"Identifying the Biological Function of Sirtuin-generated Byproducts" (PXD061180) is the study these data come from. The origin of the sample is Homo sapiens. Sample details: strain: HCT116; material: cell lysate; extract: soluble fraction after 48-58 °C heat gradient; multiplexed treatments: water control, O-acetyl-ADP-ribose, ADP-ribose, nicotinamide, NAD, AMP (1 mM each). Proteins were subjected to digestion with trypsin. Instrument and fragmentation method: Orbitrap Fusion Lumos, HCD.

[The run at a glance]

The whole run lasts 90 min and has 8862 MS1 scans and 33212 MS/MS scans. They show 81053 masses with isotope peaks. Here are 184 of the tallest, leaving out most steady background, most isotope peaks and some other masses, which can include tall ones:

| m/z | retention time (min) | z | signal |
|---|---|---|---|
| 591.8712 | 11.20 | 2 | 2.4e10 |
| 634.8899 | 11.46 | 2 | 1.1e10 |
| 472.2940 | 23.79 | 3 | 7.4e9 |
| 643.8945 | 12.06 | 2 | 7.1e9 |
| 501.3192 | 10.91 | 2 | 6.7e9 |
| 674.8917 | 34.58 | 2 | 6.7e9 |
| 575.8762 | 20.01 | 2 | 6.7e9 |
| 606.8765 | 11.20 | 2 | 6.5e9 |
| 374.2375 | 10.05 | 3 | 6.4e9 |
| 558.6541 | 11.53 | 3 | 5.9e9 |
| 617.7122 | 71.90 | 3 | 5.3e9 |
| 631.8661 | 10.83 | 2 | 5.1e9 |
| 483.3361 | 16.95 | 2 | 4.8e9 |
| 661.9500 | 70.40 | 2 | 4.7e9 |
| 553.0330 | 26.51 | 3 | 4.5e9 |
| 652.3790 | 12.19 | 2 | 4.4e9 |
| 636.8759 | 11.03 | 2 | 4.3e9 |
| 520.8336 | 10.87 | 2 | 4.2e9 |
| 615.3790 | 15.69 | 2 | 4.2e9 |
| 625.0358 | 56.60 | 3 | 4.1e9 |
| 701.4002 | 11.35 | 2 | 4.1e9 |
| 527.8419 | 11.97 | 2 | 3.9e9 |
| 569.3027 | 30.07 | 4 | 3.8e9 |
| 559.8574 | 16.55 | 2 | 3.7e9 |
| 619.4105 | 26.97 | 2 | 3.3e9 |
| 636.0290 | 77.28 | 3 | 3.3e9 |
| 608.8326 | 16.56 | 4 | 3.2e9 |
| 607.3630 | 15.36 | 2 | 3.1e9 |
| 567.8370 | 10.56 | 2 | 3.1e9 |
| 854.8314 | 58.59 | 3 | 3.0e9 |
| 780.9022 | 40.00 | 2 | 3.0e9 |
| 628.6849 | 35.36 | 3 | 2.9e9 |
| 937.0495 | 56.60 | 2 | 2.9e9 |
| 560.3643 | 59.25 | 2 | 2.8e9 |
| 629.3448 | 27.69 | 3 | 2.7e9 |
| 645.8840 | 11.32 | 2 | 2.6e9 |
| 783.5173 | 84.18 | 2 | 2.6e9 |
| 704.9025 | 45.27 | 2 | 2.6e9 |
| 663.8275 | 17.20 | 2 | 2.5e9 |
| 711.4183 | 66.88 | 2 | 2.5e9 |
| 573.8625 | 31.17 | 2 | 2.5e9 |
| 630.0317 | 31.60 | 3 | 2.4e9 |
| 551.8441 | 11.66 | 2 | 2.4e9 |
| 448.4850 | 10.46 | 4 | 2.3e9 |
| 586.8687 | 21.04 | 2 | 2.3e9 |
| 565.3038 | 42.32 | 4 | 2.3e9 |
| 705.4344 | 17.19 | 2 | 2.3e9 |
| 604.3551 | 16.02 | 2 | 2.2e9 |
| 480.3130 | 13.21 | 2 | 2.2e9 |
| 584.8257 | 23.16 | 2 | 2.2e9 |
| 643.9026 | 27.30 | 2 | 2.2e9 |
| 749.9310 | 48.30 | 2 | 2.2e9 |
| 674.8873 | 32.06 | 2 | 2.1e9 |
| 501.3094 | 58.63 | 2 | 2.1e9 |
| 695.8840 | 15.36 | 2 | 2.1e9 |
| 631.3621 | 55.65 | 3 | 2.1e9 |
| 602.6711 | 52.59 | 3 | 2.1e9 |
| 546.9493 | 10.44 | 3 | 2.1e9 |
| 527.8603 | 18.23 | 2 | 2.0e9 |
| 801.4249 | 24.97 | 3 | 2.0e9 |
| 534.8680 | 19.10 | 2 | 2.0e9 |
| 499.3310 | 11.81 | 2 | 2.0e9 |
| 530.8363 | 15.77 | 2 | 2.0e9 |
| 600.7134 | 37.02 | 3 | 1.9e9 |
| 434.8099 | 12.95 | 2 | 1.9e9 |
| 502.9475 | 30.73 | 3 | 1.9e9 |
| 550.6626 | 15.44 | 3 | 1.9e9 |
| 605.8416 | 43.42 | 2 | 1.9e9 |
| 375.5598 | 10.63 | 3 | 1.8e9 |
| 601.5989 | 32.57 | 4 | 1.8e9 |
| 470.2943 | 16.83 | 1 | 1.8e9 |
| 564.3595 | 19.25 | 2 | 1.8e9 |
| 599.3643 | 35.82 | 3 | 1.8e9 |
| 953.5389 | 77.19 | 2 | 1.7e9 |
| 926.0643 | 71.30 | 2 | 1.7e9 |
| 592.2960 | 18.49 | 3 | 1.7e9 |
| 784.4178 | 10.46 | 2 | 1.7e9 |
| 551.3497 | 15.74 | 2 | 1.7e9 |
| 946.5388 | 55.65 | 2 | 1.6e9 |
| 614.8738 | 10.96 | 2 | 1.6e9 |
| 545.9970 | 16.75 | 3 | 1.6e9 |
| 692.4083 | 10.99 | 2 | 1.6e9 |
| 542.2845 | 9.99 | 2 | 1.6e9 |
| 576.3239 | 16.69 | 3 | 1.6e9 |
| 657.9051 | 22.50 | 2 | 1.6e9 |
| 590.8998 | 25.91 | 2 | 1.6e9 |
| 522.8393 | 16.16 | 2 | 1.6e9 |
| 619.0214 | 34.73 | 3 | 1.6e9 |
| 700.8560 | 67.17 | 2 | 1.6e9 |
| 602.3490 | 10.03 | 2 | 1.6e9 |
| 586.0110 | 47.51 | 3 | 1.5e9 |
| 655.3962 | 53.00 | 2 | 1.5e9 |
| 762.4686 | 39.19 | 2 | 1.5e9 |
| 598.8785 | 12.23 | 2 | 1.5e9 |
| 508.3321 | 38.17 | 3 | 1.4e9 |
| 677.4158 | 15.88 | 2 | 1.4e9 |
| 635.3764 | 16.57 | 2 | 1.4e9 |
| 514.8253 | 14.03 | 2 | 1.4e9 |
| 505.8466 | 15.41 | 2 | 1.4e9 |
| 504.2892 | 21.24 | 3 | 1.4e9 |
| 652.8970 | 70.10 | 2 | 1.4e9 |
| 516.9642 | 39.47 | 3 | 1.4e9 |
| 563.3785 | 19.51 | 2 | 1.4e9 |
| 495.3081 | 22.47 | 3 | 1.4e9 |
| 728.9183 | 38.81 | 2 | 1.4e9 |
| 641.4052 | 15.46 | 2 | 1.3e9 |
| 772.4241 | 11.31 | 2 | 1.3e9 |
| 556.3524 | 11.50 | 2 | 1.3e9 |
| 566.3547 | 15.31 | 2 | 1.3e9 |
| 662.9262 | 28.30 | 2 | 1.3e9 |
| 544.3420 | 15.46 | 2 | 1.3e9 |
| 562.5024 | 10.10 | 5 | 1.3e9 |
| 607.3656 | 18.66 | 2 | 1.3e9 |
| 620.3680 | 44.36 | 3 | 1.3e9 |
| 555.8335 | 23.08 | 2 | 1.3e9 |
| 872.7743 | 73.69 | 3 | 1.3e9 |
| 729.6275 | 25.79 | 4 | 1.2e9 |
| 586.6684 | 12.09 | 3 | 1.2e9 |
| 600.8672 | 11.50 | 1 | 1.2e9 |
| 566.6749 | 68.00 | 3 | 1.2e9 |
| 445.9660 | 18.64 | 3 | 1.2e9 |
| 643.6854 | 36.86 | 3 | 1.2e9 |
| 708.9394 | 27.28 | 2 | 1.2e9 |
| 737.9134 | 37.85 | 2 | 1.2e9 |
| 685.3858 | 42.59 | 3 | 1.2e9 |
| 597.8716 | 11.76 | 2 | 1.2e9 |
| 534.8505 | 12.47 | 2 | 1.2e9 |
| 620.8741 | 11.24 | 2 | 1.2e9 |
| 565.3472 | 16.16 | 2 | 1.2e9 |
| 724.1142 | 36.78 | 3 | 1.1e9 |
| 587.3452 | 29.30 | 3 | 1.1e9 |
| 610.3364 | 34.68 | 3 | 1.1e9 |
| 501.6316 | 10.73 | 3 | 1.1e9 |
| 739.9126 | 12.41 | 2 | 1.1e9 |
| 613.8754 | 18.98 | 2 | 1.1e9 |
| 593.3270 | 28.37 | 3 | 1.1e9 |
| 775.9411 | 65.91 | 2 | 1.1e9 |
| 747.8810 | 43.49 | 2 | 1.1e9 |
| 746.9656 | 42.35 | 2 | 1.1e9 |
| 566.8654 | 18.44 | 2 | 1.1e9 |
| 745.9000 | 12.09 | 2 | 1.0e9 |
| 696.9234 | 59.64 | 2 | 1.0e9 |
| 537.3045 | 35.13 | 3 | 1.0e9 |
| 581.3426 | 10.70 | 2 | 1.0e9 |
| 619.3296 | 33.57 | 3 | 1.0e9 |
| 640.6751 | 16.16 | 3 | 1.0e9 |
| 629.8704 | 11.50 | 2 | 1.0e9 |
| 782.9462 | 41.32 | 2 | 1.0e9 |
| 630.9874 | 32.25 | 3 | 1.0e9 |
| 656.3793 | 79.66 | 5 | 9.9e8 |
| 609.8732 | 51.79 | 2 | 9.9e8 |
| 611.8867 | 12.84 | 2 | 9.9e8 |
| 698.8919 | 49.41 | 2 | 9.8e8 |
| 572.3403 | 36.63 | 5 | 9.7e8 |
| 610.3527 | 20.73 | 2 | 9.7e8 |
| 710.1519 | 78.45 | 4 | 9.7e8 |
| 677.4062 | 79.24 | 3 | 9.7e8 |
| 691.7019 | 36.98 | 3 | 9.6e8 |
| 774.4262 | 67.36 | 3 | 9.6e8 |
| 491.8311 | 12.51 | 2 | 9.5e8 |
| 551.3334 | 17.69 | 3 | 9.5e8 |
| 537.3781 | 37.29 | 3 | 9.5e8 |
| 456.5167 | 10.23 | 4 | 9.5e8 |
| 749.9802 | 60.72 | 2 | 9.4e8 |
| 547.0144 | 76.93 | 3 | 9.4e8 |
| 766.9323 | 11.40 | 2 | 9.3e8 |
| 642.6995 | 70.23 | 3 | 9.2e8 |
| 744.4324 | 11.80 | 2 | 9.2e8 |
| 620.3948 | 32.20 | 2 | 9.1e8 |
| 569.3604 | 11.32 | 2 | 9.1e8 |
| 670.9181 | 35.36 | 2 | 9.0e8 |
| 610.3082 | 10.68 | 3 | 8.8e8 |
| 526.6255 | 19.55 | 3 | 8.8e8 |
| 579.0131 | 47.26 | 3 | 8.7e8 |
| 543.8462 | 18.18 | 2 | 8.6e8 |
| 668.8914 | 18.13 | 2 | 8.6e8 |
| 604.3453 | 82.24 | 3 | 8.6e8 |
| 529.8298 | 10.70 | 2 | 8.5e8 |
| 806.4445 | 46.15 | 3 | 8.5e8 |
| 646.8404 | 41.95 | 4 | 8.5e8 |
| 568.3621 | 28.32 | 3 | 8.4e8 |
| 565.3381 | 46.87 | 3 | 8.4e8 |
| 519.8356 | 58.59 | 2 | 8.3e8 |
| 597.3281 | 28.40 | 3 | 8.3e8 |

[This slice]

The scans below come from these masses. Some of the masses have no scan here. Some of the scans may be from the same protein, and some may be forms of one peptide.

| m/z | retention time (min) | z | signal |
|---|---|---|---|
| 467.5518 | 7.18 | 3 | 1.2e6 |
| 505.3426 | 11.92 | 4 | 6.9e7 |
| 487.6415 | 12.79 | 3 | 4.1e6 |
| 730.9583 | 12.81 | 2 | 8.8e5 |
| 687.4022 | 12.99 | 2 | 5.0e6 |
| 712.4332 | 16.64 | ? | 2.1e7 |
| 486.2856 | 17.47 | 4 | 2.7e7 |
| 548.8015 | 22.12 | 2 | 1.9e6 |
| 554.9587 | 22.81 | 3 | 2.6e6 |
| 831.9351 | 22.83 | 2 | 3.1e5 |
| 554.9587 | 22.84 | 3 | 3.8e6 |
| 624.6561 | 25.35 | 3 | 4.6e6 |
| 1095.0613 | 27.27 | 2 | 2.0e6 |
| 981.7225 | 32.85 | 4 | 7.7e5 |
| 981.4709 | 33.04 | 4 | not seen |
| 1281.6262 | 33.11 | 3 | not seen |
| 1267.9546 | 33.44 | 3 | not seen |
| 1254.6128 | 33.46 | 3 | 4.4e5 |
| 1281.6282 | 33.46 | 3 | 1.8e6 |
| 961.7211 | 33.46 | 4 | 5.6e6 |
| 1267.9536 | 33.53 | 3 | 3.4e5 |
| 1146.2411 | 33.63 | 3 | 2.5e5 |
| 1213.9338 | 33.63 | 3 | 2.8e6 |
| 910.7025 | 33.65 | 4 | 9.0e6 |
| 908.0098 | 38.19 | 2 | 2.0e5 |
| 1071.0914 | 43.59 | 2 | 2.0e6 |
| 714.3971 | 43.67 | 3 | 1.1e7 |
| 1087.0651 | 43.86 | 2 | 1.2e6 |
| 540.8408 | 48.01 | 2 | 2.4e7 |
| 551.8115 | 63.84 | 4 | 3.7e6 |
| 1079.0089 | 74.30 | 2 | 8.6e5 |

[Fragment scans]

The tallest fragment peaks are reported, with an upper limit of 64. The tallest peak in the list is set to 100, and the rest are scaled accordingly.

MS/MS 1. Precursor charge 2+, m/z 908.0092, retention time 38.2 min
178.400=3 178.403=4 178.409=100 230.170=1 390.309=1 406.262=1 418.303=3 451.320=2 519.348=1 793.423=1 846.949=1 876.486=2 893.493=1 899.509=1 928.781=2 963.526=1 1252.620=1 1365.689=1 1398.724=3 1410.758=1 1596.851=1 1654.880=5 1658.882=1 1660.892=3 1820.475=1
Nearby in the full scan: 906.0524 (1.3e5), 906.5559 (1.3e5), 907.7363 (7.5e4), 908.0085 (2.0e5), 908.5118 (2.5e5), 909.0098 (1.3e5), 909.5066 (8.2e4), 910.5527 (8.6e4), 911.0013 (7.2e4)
Peaks accounted for: y1+ (451.320); b1+ (406.262); b2+ (519.348); b5+ (793.423); b7+ (963.526)
Top hit: (+304.21)-TLGC(+57.02)GVAQC(+57.02)LK(+304.21) (confidence 0.90)
Protein: Integrin alpha-V (ITGAV, P06756)

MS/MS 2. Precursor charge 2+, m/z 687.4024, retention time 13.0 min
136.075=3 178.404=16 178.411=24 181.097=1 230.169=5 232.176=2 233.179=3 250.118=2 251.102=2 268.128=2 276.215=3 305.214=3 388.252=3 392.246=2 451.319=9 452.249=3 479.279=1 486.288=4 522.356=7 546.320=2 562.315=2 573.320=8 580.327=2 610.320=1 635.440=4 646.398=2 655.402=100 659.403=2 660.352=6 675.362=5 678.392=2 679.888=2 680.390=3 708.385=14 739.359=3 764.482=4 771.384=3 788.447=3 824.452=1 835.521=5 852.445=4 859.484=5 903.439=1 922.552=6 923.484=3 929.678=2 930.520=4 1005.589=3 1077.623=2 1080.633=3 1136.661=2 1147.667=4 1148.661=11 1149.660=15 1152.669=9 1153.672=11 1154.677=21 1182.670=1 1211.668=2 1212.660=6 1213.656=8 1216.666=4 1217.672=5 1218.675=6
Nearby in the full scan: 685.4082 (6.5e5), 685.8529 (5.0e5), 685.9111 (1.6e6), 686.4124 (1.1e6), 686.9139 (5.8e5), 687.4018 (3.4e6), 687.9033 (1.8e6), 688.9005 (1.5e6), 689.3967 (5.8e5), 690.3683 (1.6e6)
Peaks accounted for: y1+ (451.319); y2+ (522.356); y3+ (635.440); y4+ (764.482); y5+ (835.521); y6+ (922.552); b1+ (452.249); b3+ (610.320); b4+ (739.359); b5+ (852.445); b6+ (923.484); b3-CH4SO+ (546.320); b4-CH4SO+ (675.362); b5-CH4SO+ (788.447); b6-CH4SO+ (859.484); a5+ (824.452); precursor-CH4SO++ (655.402); precursor-H2O++ (678.392); tag ion (305.214)
Top hit: (+304.21)-M(+15.99)SAELAK(+304.21) (confidence 0.90)
Protein: La-related protein 1 (LARP1, Q6PKG0)

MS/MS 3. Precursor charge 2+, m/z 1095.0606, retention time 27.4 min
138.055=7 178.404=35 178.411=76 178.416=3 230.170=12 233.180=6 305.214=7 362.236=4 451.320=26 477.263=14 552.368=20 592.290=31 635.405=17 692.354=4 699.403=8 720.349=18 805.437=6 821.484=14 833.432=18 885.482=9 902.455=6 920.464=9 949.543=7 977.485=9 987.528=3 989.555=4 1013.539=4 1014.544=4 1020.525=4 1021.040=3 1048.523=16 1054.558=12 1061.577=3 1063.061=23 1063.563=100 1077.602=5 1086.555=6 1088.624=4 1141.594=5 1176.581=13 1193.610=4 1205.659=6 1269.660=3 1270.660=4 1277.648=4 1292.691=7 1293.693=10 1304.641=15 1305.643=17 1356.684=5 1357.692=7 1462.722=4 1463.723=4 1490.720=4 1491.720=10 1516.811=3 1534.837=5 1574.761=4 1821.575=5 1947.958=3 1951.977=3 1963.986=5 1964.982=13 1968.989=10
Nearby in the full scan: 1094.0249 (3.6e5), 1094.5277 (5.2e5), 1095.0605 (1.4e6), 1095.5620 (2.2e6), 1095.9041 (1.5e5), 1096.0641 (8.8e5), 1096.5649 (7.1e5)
Peaks accounted for: y1+ (451.320); y2+ (552.368); y3+ (699.403); y4+ (885.482); y5+ (1013.539); y6+ (1141.594); y8+ (1269.660); y9+ (1356.684); b1+ (362.236); b2+ (477.263); b3+ (592.290); b4+ (720.349); b5+ (833.432); b6+ (920.464); b7+ (977.485); b8+ (1048.523); b9+ (1176.581); b10+ (1304.641); b11+ (1490.720); y3-CH4SO+ (635.405); y4-CH4SO+ (821.484); y5-CH4SO+ (949.543); y6-CH4SO+ (1077.602); y8-CH4SO+ (1205.659); y9-CH4SO+ (1292.691); b6-H2O+ (902.455); a4+ (692.354); a5+ (805.437); a8+ (1020.525); a11+ (1462.722); precursor-CH4SO++ (1063.061); precursor-NH3++ (1086.555); tag ion (305.214); y5+ isotope (1014.544); y8+ isotope (1270.660); y9-CH4SO+ isotope (1293.693); b10+ isotope (1305.643); y9+ isotope (1357.692); a11+ isotope (1463.723)
Top hit: (+304.21)-GDDQLSGAQQWM(+15.99)TK(+304.21) (confidence 0.99)
Protein: Proline-rich protein PRCC (PRCC, Q92733)

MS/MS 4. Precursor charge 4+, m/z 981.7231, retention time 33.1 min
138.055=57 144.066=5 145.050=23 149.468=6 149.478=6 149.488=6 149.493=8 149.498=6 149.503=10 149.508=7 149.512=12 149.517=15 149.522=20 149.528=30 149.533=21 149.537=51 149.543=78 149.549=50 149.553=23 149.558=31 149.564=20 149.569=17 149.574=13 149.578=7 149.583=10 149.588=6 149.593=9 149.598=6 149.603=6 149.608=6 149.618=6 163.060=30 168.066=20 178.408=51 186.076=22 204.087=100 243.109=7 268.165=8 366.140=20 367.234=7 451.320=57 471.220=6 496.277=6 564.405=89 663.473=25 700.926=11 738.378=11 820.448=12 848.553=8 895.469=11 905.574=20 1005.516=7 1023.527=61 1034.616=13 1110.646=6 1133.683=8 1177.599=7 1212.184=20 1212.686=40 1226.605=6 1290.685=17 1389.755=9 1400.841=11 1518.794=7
Peaks accounted for: y1+ (451.320); y2+ (564.405); y3+ (663.473); y5+ (848.553); y6+ (905.574); y7+ (1034.616); y8+ (1133.683); y11+ (1400.841); y11++ (700.926); b5+ (820.448); HexNAc fragment (138.055); HexNAc fragment (144.066); HexNAc-2H2O (168.066); HexNAc-H2O (186.076); HexNAc (204.087); HexHexNAc (366.140); Y0++ (1110.646); Y1++ (1212.184); internal GGQ (243.109); internal PGI (268.165); internal PGIV (367.234); internal PGIVE (496.277); Y1++ isotope (1212.686)
Top hit: (+304.21)-AN(+1702.58)TTQPGIVEGGQVLK(+304.21) selected as M+1 (confidence 0.90)
Protein: Integrin alpha-V (ITGAV, P06756)

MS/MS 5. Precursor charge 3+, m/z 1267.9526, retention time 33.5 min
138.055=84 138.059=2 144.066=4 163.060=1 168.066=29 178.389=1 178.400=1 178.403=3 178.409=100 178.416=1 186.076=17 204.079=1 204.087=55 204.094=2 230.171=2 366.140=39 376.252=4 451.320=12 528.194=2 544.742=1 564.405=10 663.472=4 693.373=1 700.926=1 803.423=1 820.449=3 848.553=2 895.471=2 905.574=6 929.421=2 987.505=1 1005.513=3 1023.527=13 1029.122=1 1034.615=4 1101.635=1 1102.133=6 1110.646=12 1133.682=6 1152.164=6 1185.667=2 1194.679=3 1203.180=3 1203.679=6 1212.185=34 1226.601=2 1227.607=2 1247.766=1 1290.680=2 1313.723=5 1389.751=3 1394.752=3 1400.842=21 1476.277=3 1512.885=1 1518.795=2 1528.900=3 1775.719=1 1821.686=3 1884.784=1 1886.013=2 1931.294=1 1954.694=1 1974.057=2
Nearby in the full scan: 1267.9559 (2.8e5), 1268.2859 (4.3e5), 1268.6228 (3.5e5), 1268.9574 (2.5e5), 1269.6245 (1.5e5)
Peaks accounted for: y1+ (451.320); y2+ (564.405); y3+ (663.472); y5+ (848.553); y6+ (905.574); y7+ (1034.615); y8+ (1133.682); y11+ (1400.842); y11++ (700.926); y12+ (1528.900); b1+ (376.252); b5+ (820.449); b5-NH3+ (803.423); HexNAc fragment (138.055); HexNAc fragment (144.066); HexNAc-2H2O (168.066); HexNAc-H2O (186.076); HexNAc (204.087); HexHexNAc (366.140); Hex2HexNAc (528.194); Y0++ (1110.646); Y1++ (1212.185); Y2++ (1313.723); Y3++ (1394.752)
Top hit: (+304.21)-AN(+1581.56)TTQPGIVEGGQVLK(+304.21) (confidence 0.90)
Protein: Integrin alpha-V (ITGAV, P06756)

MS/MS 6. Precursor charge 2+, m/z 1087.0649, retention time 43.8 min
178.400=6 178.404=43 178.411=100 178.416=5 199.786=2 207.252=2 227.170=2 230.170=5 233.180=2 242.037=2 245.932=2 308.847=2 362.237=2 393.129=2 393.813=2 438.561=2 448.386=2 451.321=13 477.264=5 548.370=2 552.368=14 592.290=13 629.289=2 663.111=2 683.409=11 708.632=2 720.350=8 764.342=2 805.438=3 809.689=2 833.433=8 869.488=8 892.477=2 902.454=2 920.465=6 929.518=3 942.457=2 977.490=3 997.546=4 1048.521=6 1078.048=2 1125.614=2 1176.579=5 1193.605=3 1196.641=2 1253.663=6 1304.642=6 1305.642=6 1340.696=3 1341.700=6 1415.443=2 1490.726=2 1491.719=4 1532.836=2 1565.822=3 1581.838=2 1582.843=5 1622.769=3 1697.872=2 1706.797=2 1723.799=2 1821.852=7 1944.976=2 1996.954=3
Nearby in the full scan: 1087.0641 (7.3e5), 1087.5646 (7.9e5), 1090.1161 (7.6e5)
Compared with scan 3, the neutral mass is about 15.99 Da lighter. The peaks in common include scan 3's b6+, b7+, b8+, b9+, b10+, b11+, y1+ and y2+. Shifted by that mass: that scan's y3+ to 683.409, y4+ to 869.488, y5+ to 997.546, y6+ to 1125.614, y8+ to 1253.663.
Peaks accounted for: y1+ (451.321); y2+ (552.368); y3+ (683.409); y4+ (869.488); y5+ (997.546); y6+ (1125.614); y7+ (1196.641); y8+ (1253.663); y9+ (1340.696); y11+ (1581.838); b1+ (362.237); b2+ (477.264); b3+ (592.290); b4+ (720.350); b5+ (833.433); b6+ (920.465); b7+ (977.490); b8+ (1048.521); b9+ (1176.579); b10+ (1304.642); b11+ (1490.726); b6-H2O+ (902.454); a5+ (805.438); b10+ isotope (1305.642); b11+ isotope (1491.719)
Top hit: (+304.21)-GDDQLSGAQQWMTK(+304.21) (confidence 0.99)
Protein: Proline-rich protein PRCC (PRCC, Q92733)

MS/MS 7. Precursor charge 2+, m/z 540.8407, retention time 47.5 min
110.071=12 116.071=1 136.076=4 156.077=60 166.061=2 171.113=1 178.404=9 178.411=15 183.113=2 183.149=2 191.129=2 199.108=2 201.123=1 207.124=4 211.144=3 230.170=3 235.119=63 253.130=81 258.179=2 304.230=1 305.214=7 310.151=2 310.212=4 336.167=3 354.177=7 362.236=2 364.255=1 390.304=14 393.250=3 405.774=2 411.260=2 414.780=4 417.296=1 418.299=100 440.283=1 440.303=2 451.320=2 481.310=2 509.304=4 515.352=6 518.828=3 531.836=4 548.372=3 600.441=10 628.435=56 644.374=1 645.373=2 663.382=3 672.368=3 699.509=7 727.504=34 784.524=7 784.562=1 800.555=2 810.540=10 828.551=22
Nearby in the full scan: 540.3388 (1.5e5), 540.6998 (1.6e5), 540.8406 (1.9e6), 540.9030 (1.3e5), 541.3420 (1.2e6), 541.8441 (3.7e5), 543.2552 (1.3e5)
Peaks accounted for: y1+ (156.077); y2+ (253.130); y3+ (354.177); y6+ (663.382); b1+ (418.299); b2+ (515.352); b3+ (628.435); b4+ (727.504); b5+ (828.551); y2-H2O+ (235.119); y3-H2O+ (336.167); y6-H2O+ (645.373); b5-H2O+ (810.540); a1+ (390.304); a3+ (600.441); a4+ (699.509); a5+ (800.555); precursor-H2O++ (531.836); internal TP-CO (171.113); internal VT-H2O (183.113); internal PL-CO (183.149); internal TP (199.108); internal VT (201.123); internal PL (211.144); internal PLV (310.212); internal PLVT (411.260); imm H (110.071); tag ion (305.214)
Top hit: (+304.21)-LPLVTPH (confidence 0.99)
Protein: 26S proteasome regulatory subunit 4 (PSMC1, P62191)

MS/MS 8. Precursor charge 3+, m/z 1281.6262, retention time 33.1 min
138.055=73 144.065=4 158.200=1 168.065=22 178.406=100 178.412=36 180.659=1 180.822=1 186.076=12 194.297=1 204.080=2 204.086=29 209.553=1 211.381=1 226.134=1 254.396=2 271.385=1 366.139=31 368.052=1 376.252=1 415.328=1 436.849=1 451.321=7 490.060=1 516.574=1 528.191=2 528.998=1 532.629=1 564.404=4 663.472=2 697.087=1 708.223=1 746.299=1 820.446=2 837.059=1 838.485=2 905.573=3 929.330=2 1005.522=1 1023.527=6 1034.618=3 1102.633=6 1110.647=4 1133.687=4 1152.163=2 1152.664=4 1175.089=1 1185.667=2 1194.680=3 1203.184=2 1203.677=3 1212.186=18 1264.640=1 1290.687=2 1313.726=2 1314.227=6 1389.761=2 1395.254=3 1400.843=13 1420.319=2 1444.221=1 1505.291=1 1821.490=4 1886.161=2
Peaks accounted for: y1+ (451.321); y2+ (564.404); y3+ (663.472); y6+ (905.573); y7+ (1034.618); y8+ (1133.687); y11+ (1400.843); b1+ (376.252); b5+ (820.446); HexNAc fragment (138.055); HexNAc fragment (144.065); HexNAc-2H2O (168.065); HexNAc-H2O (186.076); HexNAc (204.086); HexHexNAc (366.139); Hex2HexNAc (528.191); Y0++ (1110.647); Y1++ (1212.186); Y2++ (1313.726); Y2++ isotope (1314.227)
Top hit: (+304.21)-AN(+1622.58)TTQPGIVEGGQVLK(+304.21) (confidence 0.90)
Protein: Integrin alpha-V (ITGAV, P06756)

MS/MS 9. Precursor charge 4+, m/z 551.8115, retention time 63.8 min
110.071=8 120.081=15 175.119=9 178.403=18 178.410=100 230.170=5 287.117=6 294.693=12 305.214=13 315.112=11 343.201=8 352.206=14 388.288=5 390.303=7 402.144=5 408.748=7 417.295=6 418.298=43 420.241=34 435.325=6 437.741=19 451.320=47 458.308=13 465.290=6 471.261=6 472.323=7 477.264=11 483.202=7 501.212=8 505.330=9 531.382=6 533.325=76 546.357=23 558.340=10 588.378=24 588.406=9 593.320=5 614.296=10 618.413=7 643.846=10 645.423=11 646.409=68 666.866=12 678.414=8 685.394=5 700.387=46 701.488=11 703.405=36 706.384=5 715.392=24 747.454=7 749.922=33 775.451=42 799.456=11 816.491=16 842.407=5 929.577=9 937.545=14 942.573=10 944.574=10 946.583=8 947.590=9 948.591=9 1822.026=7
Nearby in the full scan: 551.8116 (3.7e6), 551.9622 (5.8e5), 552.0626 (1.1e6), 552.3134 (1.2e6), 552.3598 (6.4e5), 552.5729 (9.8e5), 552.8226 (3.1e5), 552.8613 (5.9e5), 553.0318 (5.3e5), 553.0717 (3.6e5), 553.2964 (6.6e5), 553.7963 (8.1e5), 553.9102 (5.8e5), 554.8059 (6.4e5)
Peaks accounted for: y1+ (451.320); y2+ (588.378); y2++ (294.693); y3+ (703.405); y3++ (352.206); y4+ (816.491); y4++ (408.748); y5+ (929.577); y5++ (465.290); y7++ (558.340); y9++ (666.866); y10++ (715.392); y10+++ (477.264); b1+ (420.241); b2+ (533.325); b3+ (646.409); b4+ (775.451); y3-H2O+ (685.394); y4-NH3+ (799.456); y10-H2O++ (706.384); a2+ (505.330); a3+ (618.413); a4+ (747.454); internal PGC(+57.02) (315.112); internal PGC(+57.02)S (402.144); internal PGC(+57.02)SV (501.212); internal PGC(+57.02)SVL (614.296); imm H (110.071); tag ion (305.214)
Top hit: (+304.21)-DLLEPGC(+57.02)SVLLN(+0.98)HK(+304.21) (confidence 0.99)
Protein: 26S proteasome regulatory subunit 4 (PSMC1, P62191)

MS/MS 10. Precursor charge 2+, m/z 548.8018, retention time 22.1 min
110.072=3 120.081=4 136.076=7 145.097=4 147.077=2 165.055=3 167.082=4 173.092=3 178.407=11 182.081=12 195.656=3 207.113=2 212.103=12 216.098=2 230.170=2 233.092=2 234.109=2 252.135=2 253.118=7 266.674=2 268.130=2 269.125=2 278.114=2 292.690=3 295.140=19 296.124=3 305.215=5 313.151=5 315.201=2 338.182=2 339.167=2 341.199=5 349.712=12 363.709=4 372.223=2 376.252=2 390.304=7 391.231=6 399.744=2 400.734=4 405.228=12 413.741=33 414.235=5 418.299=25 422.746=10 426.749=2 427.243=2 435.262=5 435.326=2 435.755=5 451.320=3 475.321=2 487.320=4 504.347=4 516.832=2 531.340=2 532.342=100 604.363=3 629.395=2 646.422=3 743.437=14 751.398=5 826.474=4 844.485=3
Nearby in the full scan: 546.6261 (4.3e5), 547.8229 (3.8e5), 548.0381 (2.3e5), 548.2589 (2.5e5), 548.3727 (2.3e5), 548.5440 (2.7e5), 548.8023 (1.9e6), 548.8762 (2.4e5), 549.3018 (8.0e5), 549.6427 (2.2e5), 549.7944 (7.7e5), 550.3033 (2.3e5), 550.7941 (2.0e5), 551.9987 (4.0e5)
Peaks accounted for: y1+ (182.081); y2+ (253.118); b1+ (418.299); b2+ (532.342); b3+ (629.395); b4+ (743.437); b5+ (844.485); b5-H2O+ (826.474); a1+ (390.304); a2+ (504.347); internal TA-CO (145.097); internal TA (173.092); internal NP (212.103); internal NT (216.098); internal PNT-H2O (295.140); internal PNT (313.151); imm Y (136.076); tag ion (305.215)
Top hit: (+304.21)-INPNTAY (confidence 0.99)
Protein: Serine/threonine-protein phosphatase 4 regulatory subunit 3A (PPP4R3A, Q6IN85) (or a close relative)

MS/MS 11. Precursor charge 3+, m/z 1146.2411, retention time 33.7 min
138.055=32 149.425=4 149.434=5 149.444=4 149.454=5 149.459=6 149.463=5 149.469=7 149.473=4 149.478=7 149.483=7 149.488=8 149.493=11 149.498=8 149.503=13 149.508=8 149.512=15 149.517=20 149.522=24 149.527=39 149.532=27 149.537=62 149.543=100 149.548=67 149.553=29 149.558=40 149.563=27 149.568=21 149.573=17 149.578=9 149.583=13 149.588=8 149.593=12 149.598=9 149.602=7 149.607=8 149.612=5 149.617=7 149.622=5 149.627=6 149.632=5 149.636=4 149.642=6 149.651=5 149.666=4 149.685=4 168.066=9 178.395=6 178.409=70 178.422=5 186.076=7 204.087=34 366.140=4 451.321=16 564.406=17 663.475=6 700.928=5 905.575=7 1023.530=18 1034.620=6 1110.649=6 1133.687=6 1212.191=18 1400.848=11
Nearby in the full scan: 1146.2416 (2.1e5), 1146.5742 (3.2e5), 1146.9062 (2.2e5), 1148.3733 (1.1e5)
Peaks accounted for: y1+ (451.321); y2+ (564.406); y3+ (663.475); y6+ (905.575); y7+ (1034.620); y8+ (1133.687); y11+ (1400.848); y11++ (700.928); HexNAc fragment (138.055); HexNAc-2H2O (168.066); HexNAc-H2O (186.076); HexNAc (204.087); HexHexNAc (366.140); Y0++ (1110.649); Y1++ (1212.191)
Top hit: (+304.21)-AN(+1216.42)TTQPGIVEGGQVLK(+304.21) (confidence 0.90)
Protein: Integrin alpha-V (ITGAV, P06756)

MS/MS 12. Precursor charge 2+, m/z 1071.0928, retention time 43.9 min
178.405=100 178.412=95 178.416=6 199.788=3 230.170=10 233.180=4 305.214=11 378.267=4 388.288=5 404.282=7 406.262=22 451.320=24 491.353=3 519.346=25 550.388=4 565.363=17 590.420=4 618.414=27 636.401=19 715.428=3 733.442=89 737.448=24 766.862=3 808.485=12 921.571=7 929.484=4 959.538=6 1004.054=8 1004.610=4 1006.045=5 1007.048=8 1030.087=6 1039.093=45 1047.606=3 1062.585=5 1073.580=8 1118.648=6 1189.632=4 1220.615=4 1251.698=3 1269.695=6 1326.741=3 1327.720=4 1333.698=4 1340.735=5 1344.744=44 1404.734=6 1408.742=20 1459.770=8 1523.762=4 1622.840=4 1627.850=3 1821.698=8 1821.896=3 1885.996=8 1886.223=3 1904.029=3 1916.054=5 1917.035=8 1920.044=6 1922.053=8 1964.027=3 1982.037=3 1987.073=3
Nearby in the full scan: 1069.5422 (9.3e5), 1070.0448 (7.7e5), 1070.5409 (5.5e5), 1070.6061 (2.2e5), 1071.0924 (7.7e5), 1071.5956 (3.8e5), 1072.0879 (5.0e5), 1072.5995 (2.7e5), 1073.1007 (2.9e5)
Peaks accounted for: y1+ (451.320); y2+ (565.363); y3+ (636.401); y4+ (737.448); y5+ (808.485); y6+ (921.571); y10+ (1408.742); y11+ (1523.762); y12+ (1622.840); b1+ (406.262); b2+ (519.346); b3+ (618.414); b4+ (733.442); b6+ (959.538); b7+ (1073.580); b8+ (1220.615); b9+ (1333.698); b10+ (1404.734); y7-CH4SO+ (1004.610); y8-CH4SO+ (1118.648); y10-CH4SO+ (1344.744); y11-CH4SO+ (1459.770); b4-H2O+ (715.428); b9-CH4SO+ (1269.695); b10-CH4SO+ (1340.735); a1+ (378.267); a2+ (491.353); a3+ (590.420); precursor-CH4SO++ (1039.093); precursor-NH3++ (1062.585); tag ion (305.214)
Top hit: (+304.21)-TLVDPENM(+15.99)LATANK(+304.21) (confidence 0.99)
Protein: Serine/threonine-protein phosphatase 4 regulatory subunit 3A (PPP4R3A, Q6IN85)

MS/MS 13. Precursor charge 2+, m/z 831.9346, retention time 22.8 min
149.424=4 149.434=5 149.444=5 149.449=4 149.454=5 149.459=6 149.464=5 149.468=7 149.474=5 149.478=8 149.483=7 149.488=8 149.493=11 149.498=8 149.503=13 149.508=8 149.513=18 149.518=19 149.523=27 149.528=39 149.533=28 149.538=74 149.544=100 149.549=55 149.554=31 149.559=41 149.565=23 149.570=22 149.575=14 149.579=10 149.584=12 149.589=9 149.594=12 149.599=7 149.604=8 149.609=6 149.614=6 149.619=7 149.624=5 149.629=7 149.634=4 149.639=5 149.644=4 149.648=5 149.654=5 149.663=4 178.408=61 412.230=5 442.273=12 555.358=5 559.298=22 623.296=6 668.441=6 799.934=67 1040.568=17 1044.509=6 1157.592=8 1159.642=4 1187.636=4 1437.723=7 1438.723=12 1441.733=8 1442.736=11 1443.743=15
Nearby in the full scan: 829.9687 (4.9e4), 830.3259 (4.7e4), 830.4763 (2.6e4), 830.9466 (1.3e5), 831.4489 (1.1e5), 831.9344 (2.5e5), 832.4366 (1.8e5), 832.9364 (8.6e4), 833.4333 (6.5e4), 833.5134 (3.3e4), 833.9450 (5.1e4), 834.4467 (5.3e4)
Peaks accounted for: y5+ (623.296); b1+ (442.273); b2+ (555.358); b3+ (668.441); b6+ (1040.568); b7+ (1187.636); y4-CH4SO+ (412.230); y5-CH4SO+ (559.298); y9-CH4SO+ (1044.509); y10-CH4SO+ (1157.592); a7+ (1159.642); precursor-CH4SO++ (799.934)
Top hit: (+304.21)-HLIEQDFPGM(+15.99)R (confidence 0.90)
Protein: EH domain-containing protein 1 (EHD1, Q9H4M9)

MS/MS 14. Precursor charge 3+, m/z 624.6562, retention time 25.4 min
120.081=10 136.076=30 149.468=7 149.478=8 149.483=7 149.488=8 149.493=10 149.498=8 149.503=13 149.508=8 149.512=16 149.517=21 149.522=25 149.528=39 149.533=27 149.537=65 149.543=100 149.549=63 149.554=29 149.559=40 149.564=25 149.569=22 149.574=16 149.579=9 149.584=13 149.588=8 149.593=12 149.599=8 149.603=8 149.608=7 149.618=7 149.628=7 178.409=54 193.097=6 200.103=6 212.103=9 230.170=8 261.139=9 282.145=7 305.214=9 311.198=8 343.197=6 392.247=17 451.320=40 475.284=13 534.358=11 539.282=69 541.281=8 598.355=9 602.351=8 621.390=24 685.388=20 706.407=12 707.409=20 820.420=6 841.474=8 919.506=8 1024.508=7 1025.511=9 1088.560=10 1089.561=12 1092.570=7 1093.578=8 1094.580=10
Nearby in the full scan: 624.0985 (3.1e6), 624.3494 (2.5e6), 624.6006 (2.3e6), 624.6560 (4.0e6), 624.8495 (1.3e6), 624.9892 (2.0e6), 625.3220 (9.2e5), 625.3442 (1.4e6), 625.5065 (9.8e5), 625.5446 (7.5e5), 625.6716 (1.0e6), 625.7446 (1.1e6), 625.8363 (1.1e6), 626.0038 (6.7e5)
Peaks accounted for: y1+ (451.320); y2+ (598.355); y3+ (685.388); y3++ (343.197); b1+ (392.247); b2+ (539.282); b5+ (820.420); b7+ (1024.508); y2-CH4SO+ (534.358); y3-CH4SO+ (621.390); y3-CH4SO++ (311.198); y5-CH4SO+ (841.474); b2-CH4SO+ (475.284); imm F (120.081); imm Y (136.076); tag ion (305.214); b7+ isotope (1025.511)
Top hit: (+304.21)-SM(+15.99)PPSFGYSM(+15.99)K(+304.21) (confidence 0.99)
Protein: Integrin alpha-V (ITGAV, P06756)

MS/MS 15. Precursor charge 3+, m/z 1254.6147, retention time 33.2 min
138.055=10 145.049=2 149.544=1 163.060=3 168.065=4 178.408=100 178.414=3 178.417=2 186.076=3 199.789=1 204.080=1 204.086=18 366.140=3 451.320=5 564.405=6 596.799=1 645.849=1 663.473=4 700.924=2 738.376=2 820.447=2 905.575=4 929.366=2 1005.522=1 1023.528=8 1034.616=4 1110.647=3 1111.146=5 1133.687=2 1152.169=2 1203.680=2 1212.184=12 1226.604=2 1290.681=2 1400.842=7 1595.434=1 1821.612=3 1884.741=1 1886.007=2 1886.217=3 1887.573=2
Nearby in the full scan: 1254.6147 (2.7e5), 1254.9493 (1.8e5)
Peaks accounted for: y1+ (451.320); y2+ (564.405); y3+ (663.473); y6+ (905.575); y7+ (1034.616); y8+ (1133.687); y11+ (1400.842); y11++ (700.924); b5+ (820.447); HexNAc fragment (138.055); HexNAc-2H2O (168.065); HexNAc-H2O (186.076); HexNAc (204.086); HexHexNAc (366.140); Y0++ (1110.647); Y1++ (1212.184); Y0++ isotope (1111.146)
Top hit: (+304.21)-AN(+1540.53)TTQPGIVEGGQVLK(+304.21) selected as M+1 (confidence 0.90)
Protein: Integrin alpha-V (ITGAV, P06756)

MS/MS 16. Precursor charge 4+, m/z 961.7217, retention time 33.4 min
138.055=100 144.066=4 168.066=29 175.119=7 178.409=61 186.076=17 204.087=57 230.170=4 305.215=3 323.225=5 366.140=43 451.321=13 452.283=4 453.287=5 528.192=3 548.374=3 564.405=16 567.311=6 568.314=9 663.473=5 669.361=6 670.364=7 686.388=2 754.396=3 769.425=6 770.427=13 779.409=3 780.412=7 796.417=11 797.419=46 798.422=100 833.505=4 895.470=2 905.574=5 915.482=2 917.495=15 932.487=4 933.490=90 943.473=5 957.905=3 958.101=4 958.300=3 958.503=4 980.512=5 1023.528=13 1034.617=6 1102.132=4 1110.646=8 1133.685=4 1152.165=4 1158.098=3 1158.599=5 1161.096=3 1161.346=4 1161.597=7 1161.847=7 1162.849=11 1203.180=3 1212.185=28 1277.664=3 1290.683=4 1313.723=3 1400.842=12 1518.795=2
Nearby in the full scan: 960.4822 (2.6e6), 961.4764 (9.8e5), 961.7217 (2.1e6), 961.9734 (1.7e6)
Peaks accounted for: y1+ (451.321); y2+ (564.405); y3+ (663.473); y6+ (905.574); y6++ (453.287); y7+ (1034.617); y8+ (1133.685); y11+ (1400.842); b6+ (917.495); HexNAc fragment (138.055); HexNAc fragment (144.066); HexNAc-2H2O (168.066); HexNAc-H2O (186.076); HexNAc (204.087); HexHexNAc (366.140); Hex2HexNAc (528.192); Y0++ (1110.646); Y1++ (1212.185); Y2++ (1313.723); tag ion (305.215)
Top hit: (+304.21)-AN(+1622.58)TTQPGIVEGGQVLK(+304.21) selected as M+1 (confidence 0.90)
Protein: Integrin alpha-V (ITGAV, P06756)

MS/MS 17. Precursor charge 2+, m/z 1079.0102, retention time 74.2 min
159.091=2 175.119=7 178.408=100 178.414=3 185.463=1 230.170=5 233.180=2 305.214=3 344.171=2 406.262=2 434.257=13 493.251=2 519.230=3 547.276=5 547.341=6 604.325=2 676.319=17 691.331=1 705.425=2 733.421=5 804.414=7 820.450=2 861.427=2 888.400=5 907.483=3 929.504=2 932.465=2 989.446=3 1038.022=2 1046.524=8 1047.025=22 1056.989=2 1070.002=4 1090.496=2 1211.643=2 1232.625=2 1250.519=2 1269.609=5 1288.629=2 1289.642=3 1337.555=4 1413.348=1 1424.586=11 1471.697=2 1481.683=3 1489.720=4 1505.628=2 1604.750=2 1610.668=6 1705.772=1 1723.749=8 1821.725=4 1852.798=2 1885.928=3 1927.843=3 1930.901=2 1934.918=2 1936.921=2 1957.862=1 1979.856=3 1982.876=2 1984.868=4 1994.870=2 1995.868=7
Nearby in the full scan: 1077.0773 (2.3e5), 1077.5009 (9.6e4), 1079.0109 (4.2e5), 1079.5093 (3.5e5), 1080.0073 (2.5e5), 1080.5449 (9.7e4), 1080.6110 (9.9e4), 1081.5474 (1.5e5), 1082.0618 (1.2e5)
Peaks accounted for: y1+ (175.119); y3+ (547.276); y4+ (676.319); y6+ (888.400); y7+ (989.446); y8+ (1090.496); y9+ (1250.519); y10+ (1337.555); y11+ (1424.586); y12+ (1610.668); y13+ (1723.749); b1+ (434.257); b2+ (547.341); b3+ (733.421); b4+ (820.450); b5+ (907.483); b8+ (1269.609); b10+ (1481.683); b13+ (1982.876); y2-NH3+ (344.171); a1+ (406.262); a3+ (705.425); precursor-H2O++ (1070.002); imm W (159.091); tag ion (305.214)
Top hit: (+304.21)-ELWSSC(+57.02)TTPDEWWR (confidence 0.99)
Protein: Serine/threonine-protein kinase SMG1 (SMG1, Q96Q15)

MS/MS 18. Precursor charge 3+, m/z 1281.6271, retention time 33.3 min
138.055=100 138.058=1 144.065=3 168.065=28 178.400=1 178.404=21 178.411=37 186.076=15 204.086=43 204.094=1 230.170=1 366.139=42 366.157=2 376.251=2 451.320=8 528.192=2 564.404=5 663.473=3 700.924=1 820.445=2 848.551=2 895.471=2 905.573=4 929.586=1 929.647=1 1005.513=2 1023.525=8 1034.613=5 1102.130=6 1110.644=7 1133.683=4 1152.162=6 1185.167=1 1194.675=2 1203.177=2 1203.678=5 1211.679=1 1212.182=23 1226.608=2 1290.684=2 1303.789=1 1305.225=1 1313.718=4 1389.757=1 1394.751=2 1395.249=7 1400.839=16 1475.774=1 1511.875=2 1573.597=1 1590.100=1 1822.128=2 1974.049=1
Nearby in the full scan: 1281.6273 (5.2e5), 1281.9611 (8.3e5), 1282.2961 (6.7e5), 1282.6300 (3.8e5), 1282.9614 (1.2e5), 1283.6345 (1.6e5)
Peaks accounted for: y1+ (451.320); y2+ (564.404); y3+ (663.473); y5+ (848.551); y6+ (905.573); y7+ (1034.613); y8+ (1133.683); y10+ (1303.789); y11+ (1400.839); y11++ (700.924); b1+ (376.251); b5+ (820.445); y12-NH3+ (1511.875); HexNAc fragment (138.055); HexNAc fragment (144.065); HexNAc-2H2O (168.065); HexNAc-H2O (186.076); HexNAc (204.086); HexHexNAc (366.139); Hex2HexNAc (528.192); Y0++ (1110.644); Y1++ (1212.182); Y2++ (1313.718); Y3++ (1394.751); Y4++ (1475.774); Y3++ isotope (1395.249)
Top hit: (+304.21)-AN(+1622.58)TTQPGIVEGGQVLK(+304.21) (confidence 0.90)
Protein: Integrin alpha-V (ITGAV, P06756)

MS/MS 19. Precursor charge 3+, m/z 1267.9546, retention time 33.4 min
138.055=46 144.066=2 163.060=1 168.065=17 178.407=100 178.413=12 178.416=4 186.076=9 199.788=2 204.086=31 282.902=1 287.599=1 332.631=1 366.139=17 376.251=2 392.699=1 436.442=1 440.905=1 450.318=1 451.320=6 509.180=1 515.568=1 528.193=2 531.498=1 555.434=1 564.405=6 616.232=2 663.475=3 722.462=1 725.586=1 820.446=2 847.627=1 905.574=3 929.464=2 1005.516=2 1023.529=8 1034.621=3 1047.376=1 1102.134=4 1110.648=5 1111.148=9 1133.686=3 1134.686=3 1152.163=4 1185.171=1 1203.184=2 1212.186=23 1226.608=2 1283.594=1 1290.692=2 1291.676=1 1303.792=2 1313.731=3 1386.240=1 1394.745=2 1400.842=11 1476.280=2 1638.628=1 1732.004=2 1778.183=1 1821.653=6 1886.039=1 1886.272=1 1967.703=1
Peaks accounted for: y1+ (451.320); y2+ (564.405); y3+ (663.475); y6+ (905.574); y7+ (1034.621); y8+ (1133.686); y10+ (1303.792); y11+ (1400.842); b1+ (376.251); b5+ (820.446); HexNAc fragment (138.055); HexNAc fragment (144.066); HexNAc-2H2O (168.065); HexNAc-H2O (186.076); HexNAc (204.086); HexHexNAc (366.139); Hex2HexNAc (528.193); Y0++ (1110.648); Y1++ (1212.186); Y2++ (1313.731); Y3++ (1394.745); Y0++ isotope (1111.148); y8+ isotope (1134.686)
Top hit: (+304.21)-AN(+1581.56)TTQPGIVEGGQVLK(+304.21) (confidence 0.90)
Protein: Integrin alpha-V (ITGAV, P06756)

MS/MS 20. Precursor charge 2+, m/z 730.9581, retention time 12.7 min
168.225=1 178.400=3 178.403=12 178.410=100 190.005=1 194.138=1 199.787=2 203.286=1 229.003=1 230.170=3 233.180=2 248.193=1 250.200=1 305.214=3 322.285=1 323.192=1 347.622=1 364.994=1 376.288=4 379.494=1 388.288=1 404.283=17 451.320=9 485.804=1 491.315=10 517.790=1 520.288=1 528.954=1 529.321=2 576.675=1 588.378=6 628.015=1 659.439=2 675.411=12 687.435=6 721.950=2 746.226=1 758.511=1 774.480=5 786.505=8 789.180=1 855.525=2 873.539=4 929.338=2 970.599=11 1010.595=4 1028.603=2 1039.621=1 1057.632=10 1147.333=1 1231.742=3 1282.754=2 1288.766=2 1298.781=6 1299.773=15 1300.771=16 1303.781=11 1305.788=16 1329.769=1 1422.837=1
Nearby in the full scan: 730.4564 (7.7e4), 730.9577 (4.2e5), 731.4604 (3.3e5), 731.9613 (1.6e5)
Peaks accounted for: y1+ (451.320); y3+ (675.411); y4+ (774.480); y6+ (970.599); y6++ (485.804); y7+ (1057.632); y7++ (529.321); b1+ (404.283); b2+ (491.315); b4+ (687.435); b5+ (786.505); b6+ (873.539); b7+ (1010.595); y7-H2O+ (1039.621); b6-H2O+ (855.525); a1+ (376.288); a4+ (659.439); a5+ (758.511); precursor-H2O++ (721.950); internal PVVSH (520.288); tag ion (305.214)
Top hit: (+304.21)-VSPVVSHK(+304.21) (confidence 0.99)
Protein: Integrin alpha-V (ITGAV, P06756)

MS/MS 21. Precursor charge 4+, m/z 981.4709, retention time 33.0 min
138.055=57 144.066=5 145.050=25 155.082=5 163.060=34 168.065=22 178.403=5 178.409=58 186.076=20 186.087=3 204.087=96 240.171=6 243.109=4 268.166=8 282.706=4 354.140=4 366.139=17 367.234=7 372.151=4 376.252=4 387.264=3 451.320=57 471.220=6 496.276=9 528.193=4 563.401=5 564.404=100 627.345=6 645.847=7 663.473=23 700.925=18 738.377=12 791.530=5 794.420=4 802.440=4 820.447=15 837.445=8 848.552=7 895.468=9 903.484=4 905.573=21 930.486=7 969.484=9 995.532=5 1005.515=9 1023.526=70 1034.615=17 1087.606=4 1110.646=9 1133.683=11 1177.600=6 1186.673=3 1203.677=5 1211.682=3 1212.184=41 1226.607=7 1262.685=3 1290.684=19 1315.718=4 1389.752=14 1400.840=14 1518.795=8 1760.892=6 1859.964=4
Peaks accounted for: y1+ (451.320); y2+ (564.404); y2++ (282.706); y3+ (663.473); y4+ (791.530); y5+ (848.552); y6+ (905.573); y7+ (1034.615); y8+ (1133.683); y11+ (1400.840); y11++ (700.925); b1+ (376.252); b5+ (820.447); b8+ (1087.606); b9+ (1186.673); b10+ (1315.718); b5-H2O+ (802.440); HexNAc fragment (138.055); HexNAc fragment (144.066); HexNAc-2H2O (168.065); HexNAc-H2O (186.076); HexNAc (204.087); HexHexNAc (366.139); Hex2HexNAc (528.193); Y0++ (1110.646); Y1++ (1212.184); internal PG (155.082); internal GQ (186.087); internal GGQ (243.109); internal PGI (268.166); internal PGIV (367.234); internal EGGQ (372.151); internal PGIVE (496.276)
Top hit: (+304.21)-AN(+1702.58)TTQPGIVEGGQVLK(+304.21) (confidence 0.90)
Protein: Integrin alpha-V (ITGAV, P06756)

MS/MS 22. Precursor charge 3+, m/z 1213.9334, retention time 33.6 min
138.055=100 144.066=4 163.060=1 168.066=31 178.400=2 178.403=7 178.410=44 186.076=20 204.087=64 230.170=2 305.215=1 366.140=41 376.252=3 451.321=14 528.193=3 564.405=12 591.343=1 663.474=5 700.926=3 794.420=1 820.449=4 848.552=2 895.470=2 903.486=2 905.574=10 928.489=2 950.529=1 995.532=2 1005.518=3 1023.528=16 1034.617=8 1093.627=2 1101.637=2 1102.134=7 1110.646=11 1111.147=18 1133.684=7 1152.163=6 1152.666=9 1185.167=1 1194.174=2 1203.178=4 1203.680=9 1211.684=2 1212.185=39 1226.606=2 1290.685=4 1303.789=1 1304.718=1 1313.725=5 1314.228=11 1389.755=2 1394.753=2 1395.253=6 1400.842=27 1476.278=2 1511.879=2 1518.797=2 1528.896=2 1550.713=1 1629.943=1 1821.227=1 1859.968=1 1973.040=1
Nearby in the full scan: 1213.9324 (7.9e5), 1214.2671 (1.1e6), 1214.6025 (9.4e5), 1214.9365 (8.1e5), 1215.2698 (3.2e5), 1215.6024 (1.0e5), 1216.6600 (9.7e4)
Peaks accounted for: y1+ (451.321); y2+ (564.405); y3+ (663.474); y5+ (848.552); y6+ (905.574); y7+ (1034.617); y8+ (1133.684); y10+ (1303.789); y11+ (1400.842); y11++ (700.926); y12+ (1528.896); y13+ (1629.943); b1+ (376.252); b3+ (591.343); b5+ (820.449); y12-NH3+ (1511.879); HexNAc fragment (138.055); HexNAc fragment (144.066); HexNAc-2H2O (168.066); HexNAc-H2O (186.076); HexNAc (204.087); HexHexNAc (366.140); Hex2HexNAc (528.193); Y0++ (1110.646); Y1++ (1212.185); Y2++ (1313.725); Y3++ (1394.753); tag ion (305.215); Y0++ isotope (1111.147); Y2++ isotope (1314.228); Y3++ isotope (1395.253)
Top hit: (+304.21)-AN(+1419.50)TTQPGIVEGGQVLK(+304.21) (confidence 0.90)
Protein: Integrin alpha-V (ITGAV, P06756)

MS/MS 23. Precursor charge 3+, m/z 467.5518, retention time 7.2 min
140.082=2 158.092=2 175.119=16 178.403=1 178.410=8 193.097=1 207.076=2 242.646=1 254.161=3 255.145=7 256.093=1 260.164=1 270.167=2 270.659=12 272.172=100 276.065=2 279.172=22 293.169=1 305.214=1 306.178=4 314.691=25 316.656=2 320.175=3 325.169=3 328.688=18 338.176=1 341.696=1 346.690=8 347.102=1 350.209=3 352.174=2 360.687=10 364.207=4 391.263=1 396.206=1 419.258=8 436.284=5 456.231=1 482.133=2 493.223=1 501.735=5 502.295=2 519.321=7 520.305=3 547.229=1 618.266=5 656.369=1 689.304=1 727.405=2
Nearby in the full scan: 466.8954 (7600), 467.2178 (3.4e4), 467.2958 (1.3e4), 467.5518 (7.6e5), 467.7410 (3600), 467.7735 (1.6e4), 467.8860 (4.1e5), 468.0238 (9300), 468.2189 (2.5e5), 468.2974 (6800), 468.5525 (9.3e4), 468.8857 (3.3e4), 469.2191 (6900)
Peaks accounted for: no ion series assigned
Top hit: not identified

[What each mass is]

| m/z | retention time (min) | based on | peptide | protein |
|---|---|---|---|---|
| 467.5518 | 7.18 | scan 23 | unassigned | - |
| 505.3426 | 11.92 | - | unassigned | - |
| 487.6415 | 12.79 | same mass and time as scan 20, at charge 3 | (+304.21)-VSPVVSHK(+304.21) | ITGAV |
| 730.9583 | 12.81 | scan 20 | (+304.21)-VSPVVSHK(+304.21) | ITGAV |
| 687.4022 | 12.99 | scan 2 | (+304.21)-M(+15.99)SAELAK(+304.21) | LARP1 |
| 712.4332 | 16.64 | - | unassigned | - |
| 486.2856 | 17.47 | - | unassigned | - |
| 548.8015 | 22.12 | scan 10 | (+304.21)-INPNTAY | PPP4R3A (or a close relative) |
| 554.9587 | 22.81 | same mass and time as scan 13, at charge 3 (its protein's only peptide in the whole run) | (+304.21)-HLIEQDFPGM(+15.99)R | EHD1 (rests on one peptide) |
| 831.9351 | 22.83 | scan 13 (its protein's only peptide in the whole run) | (+304.21)-HLIEQDFPGM(+15.99)R | EHD1 (rests on one peptide) |
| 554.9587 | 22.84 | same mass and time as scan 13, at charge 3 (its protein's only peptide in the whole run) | (+304.21)-HLIEQDFPGM(+15.99)R | EHD1 (rests on one peptide) |
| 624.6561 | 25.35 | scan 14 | (+304.21)-SM(+15.99)PPSFGYSM(+15.99)K(+304.21) | ITGAV |
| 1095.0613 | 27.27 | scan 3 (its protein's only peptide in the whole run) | (+304.21)-GDDQLSGAQQWM(+15.99)TK(+304.21) | PRCC (rests on one peptide) |
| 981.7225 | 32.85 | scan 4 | (+304.21)-AN(+1702.58)TTQPGIVEGGQVLK(+304.21) selected as M+1 | ITGAV |
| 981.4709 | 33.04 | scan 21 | (+304.21)-AN(+1702.58)TTQPGIVEGGQVLK(+304.21) | ITGAV |
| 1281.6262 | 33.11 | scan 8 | (+304.21)-AN(+1622.58)TTQPGIVEGGQVLK(+304.21) | ITGAV |
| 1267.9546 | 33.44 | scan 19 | (+304.21)-AN(+1581.56)TTQPGIVEGGQVLK(+304.21) | ITGAV |
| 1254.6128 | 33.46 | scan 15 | (+304.21)-AN(+1540.53)TTQPGIVEGGQVLK(+304.21) selected as M+1 | ITGAV |
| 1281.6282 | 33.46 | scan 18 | (+304.21)-AN(+1622.58)TTQPGIVEGGQVLK(+304.21) | ITGAV |
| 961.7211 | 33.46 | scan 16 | (+304.21)-AN(+1622.58)TTQPGIVEGGQVLK(+304.21) selected as M+1 | ITGAV |
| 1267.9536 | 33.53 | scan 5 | (+304.21)-AN(+1581.56)TTQPGIVEGGQVLK(+304.21) | ITGAV |
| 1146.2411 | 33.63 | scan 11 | (+304.21)-AN(+1216.42)TTQPGIVEGGQVLK(+304.21) | ITGAV |
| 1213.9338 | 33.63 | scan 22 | (+304.21)-AN(+1419.50)TTQPGIVEGGQVLK(+304.21) | ITGAV |
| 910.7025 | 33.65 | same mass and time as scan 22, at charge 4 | (+304.21)-AN(+1419.50)TTQPGIVEGGQVLK(+304.21) | ITGAV |
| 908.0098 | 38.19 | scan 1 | (+304.21)-TLGC(+57.02)GVAQC(+57.02)LK(+304.21) | ITGAV |
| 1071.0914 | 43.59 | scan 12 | (+304.21)-TLVDPENM(+15.99)LATANK(+304.21) | PPP4R3A |
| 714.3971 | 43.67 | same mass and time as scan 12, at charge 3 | (+304.21)-TLVDPENM(+15.99)LATANK(+304.21) | PPP4R3A |
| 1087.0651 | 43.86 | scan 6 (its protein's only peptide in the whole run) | (+304.21)-GDDQLSGAQQWMTK(+304.21) | PRCC (rests on one peptide) |
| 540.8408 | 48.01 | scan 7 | (+304.21)-LPLVTPH | PSMC1 |
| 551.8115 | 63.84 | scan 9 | (+304.21)-DLLEPGC(+57.02)SVLLN(+0.98)HK(+304.21) | PSMC1 |
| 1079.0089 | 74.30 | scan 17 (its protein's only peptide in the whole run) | (+304.21)-ELWSSC(+57.02)TTPDEWWR | SMG1 (rests on one peptide) |

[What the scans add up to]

- Scans 1, 4, 5, 8, 11, 14, 15, 16, 18, 19, 20, 21 and 22: 4 peptides of Integrin alpha-V (ITGAV, P06756). These scans cover residues 73-88, 429-439, 756-763 and 901-911 of its 1048 residues.
- Scans 7 and 9: 2 peptides of 26S proteasome regulatory subunit 4 (PSMC1, P62191). These scans cover residues 49-55 and 142-155 of its 440 residues.
- Scans 10 and 12: 2 peptides of Serine/threonine-protein phosphatase 4 regulatory subunit 3A (PPP4R3A, Q6IN85). These scans cover residues 56-62 and 454-467 of its 833 residues. 1 of the peptides could also come from a close relative.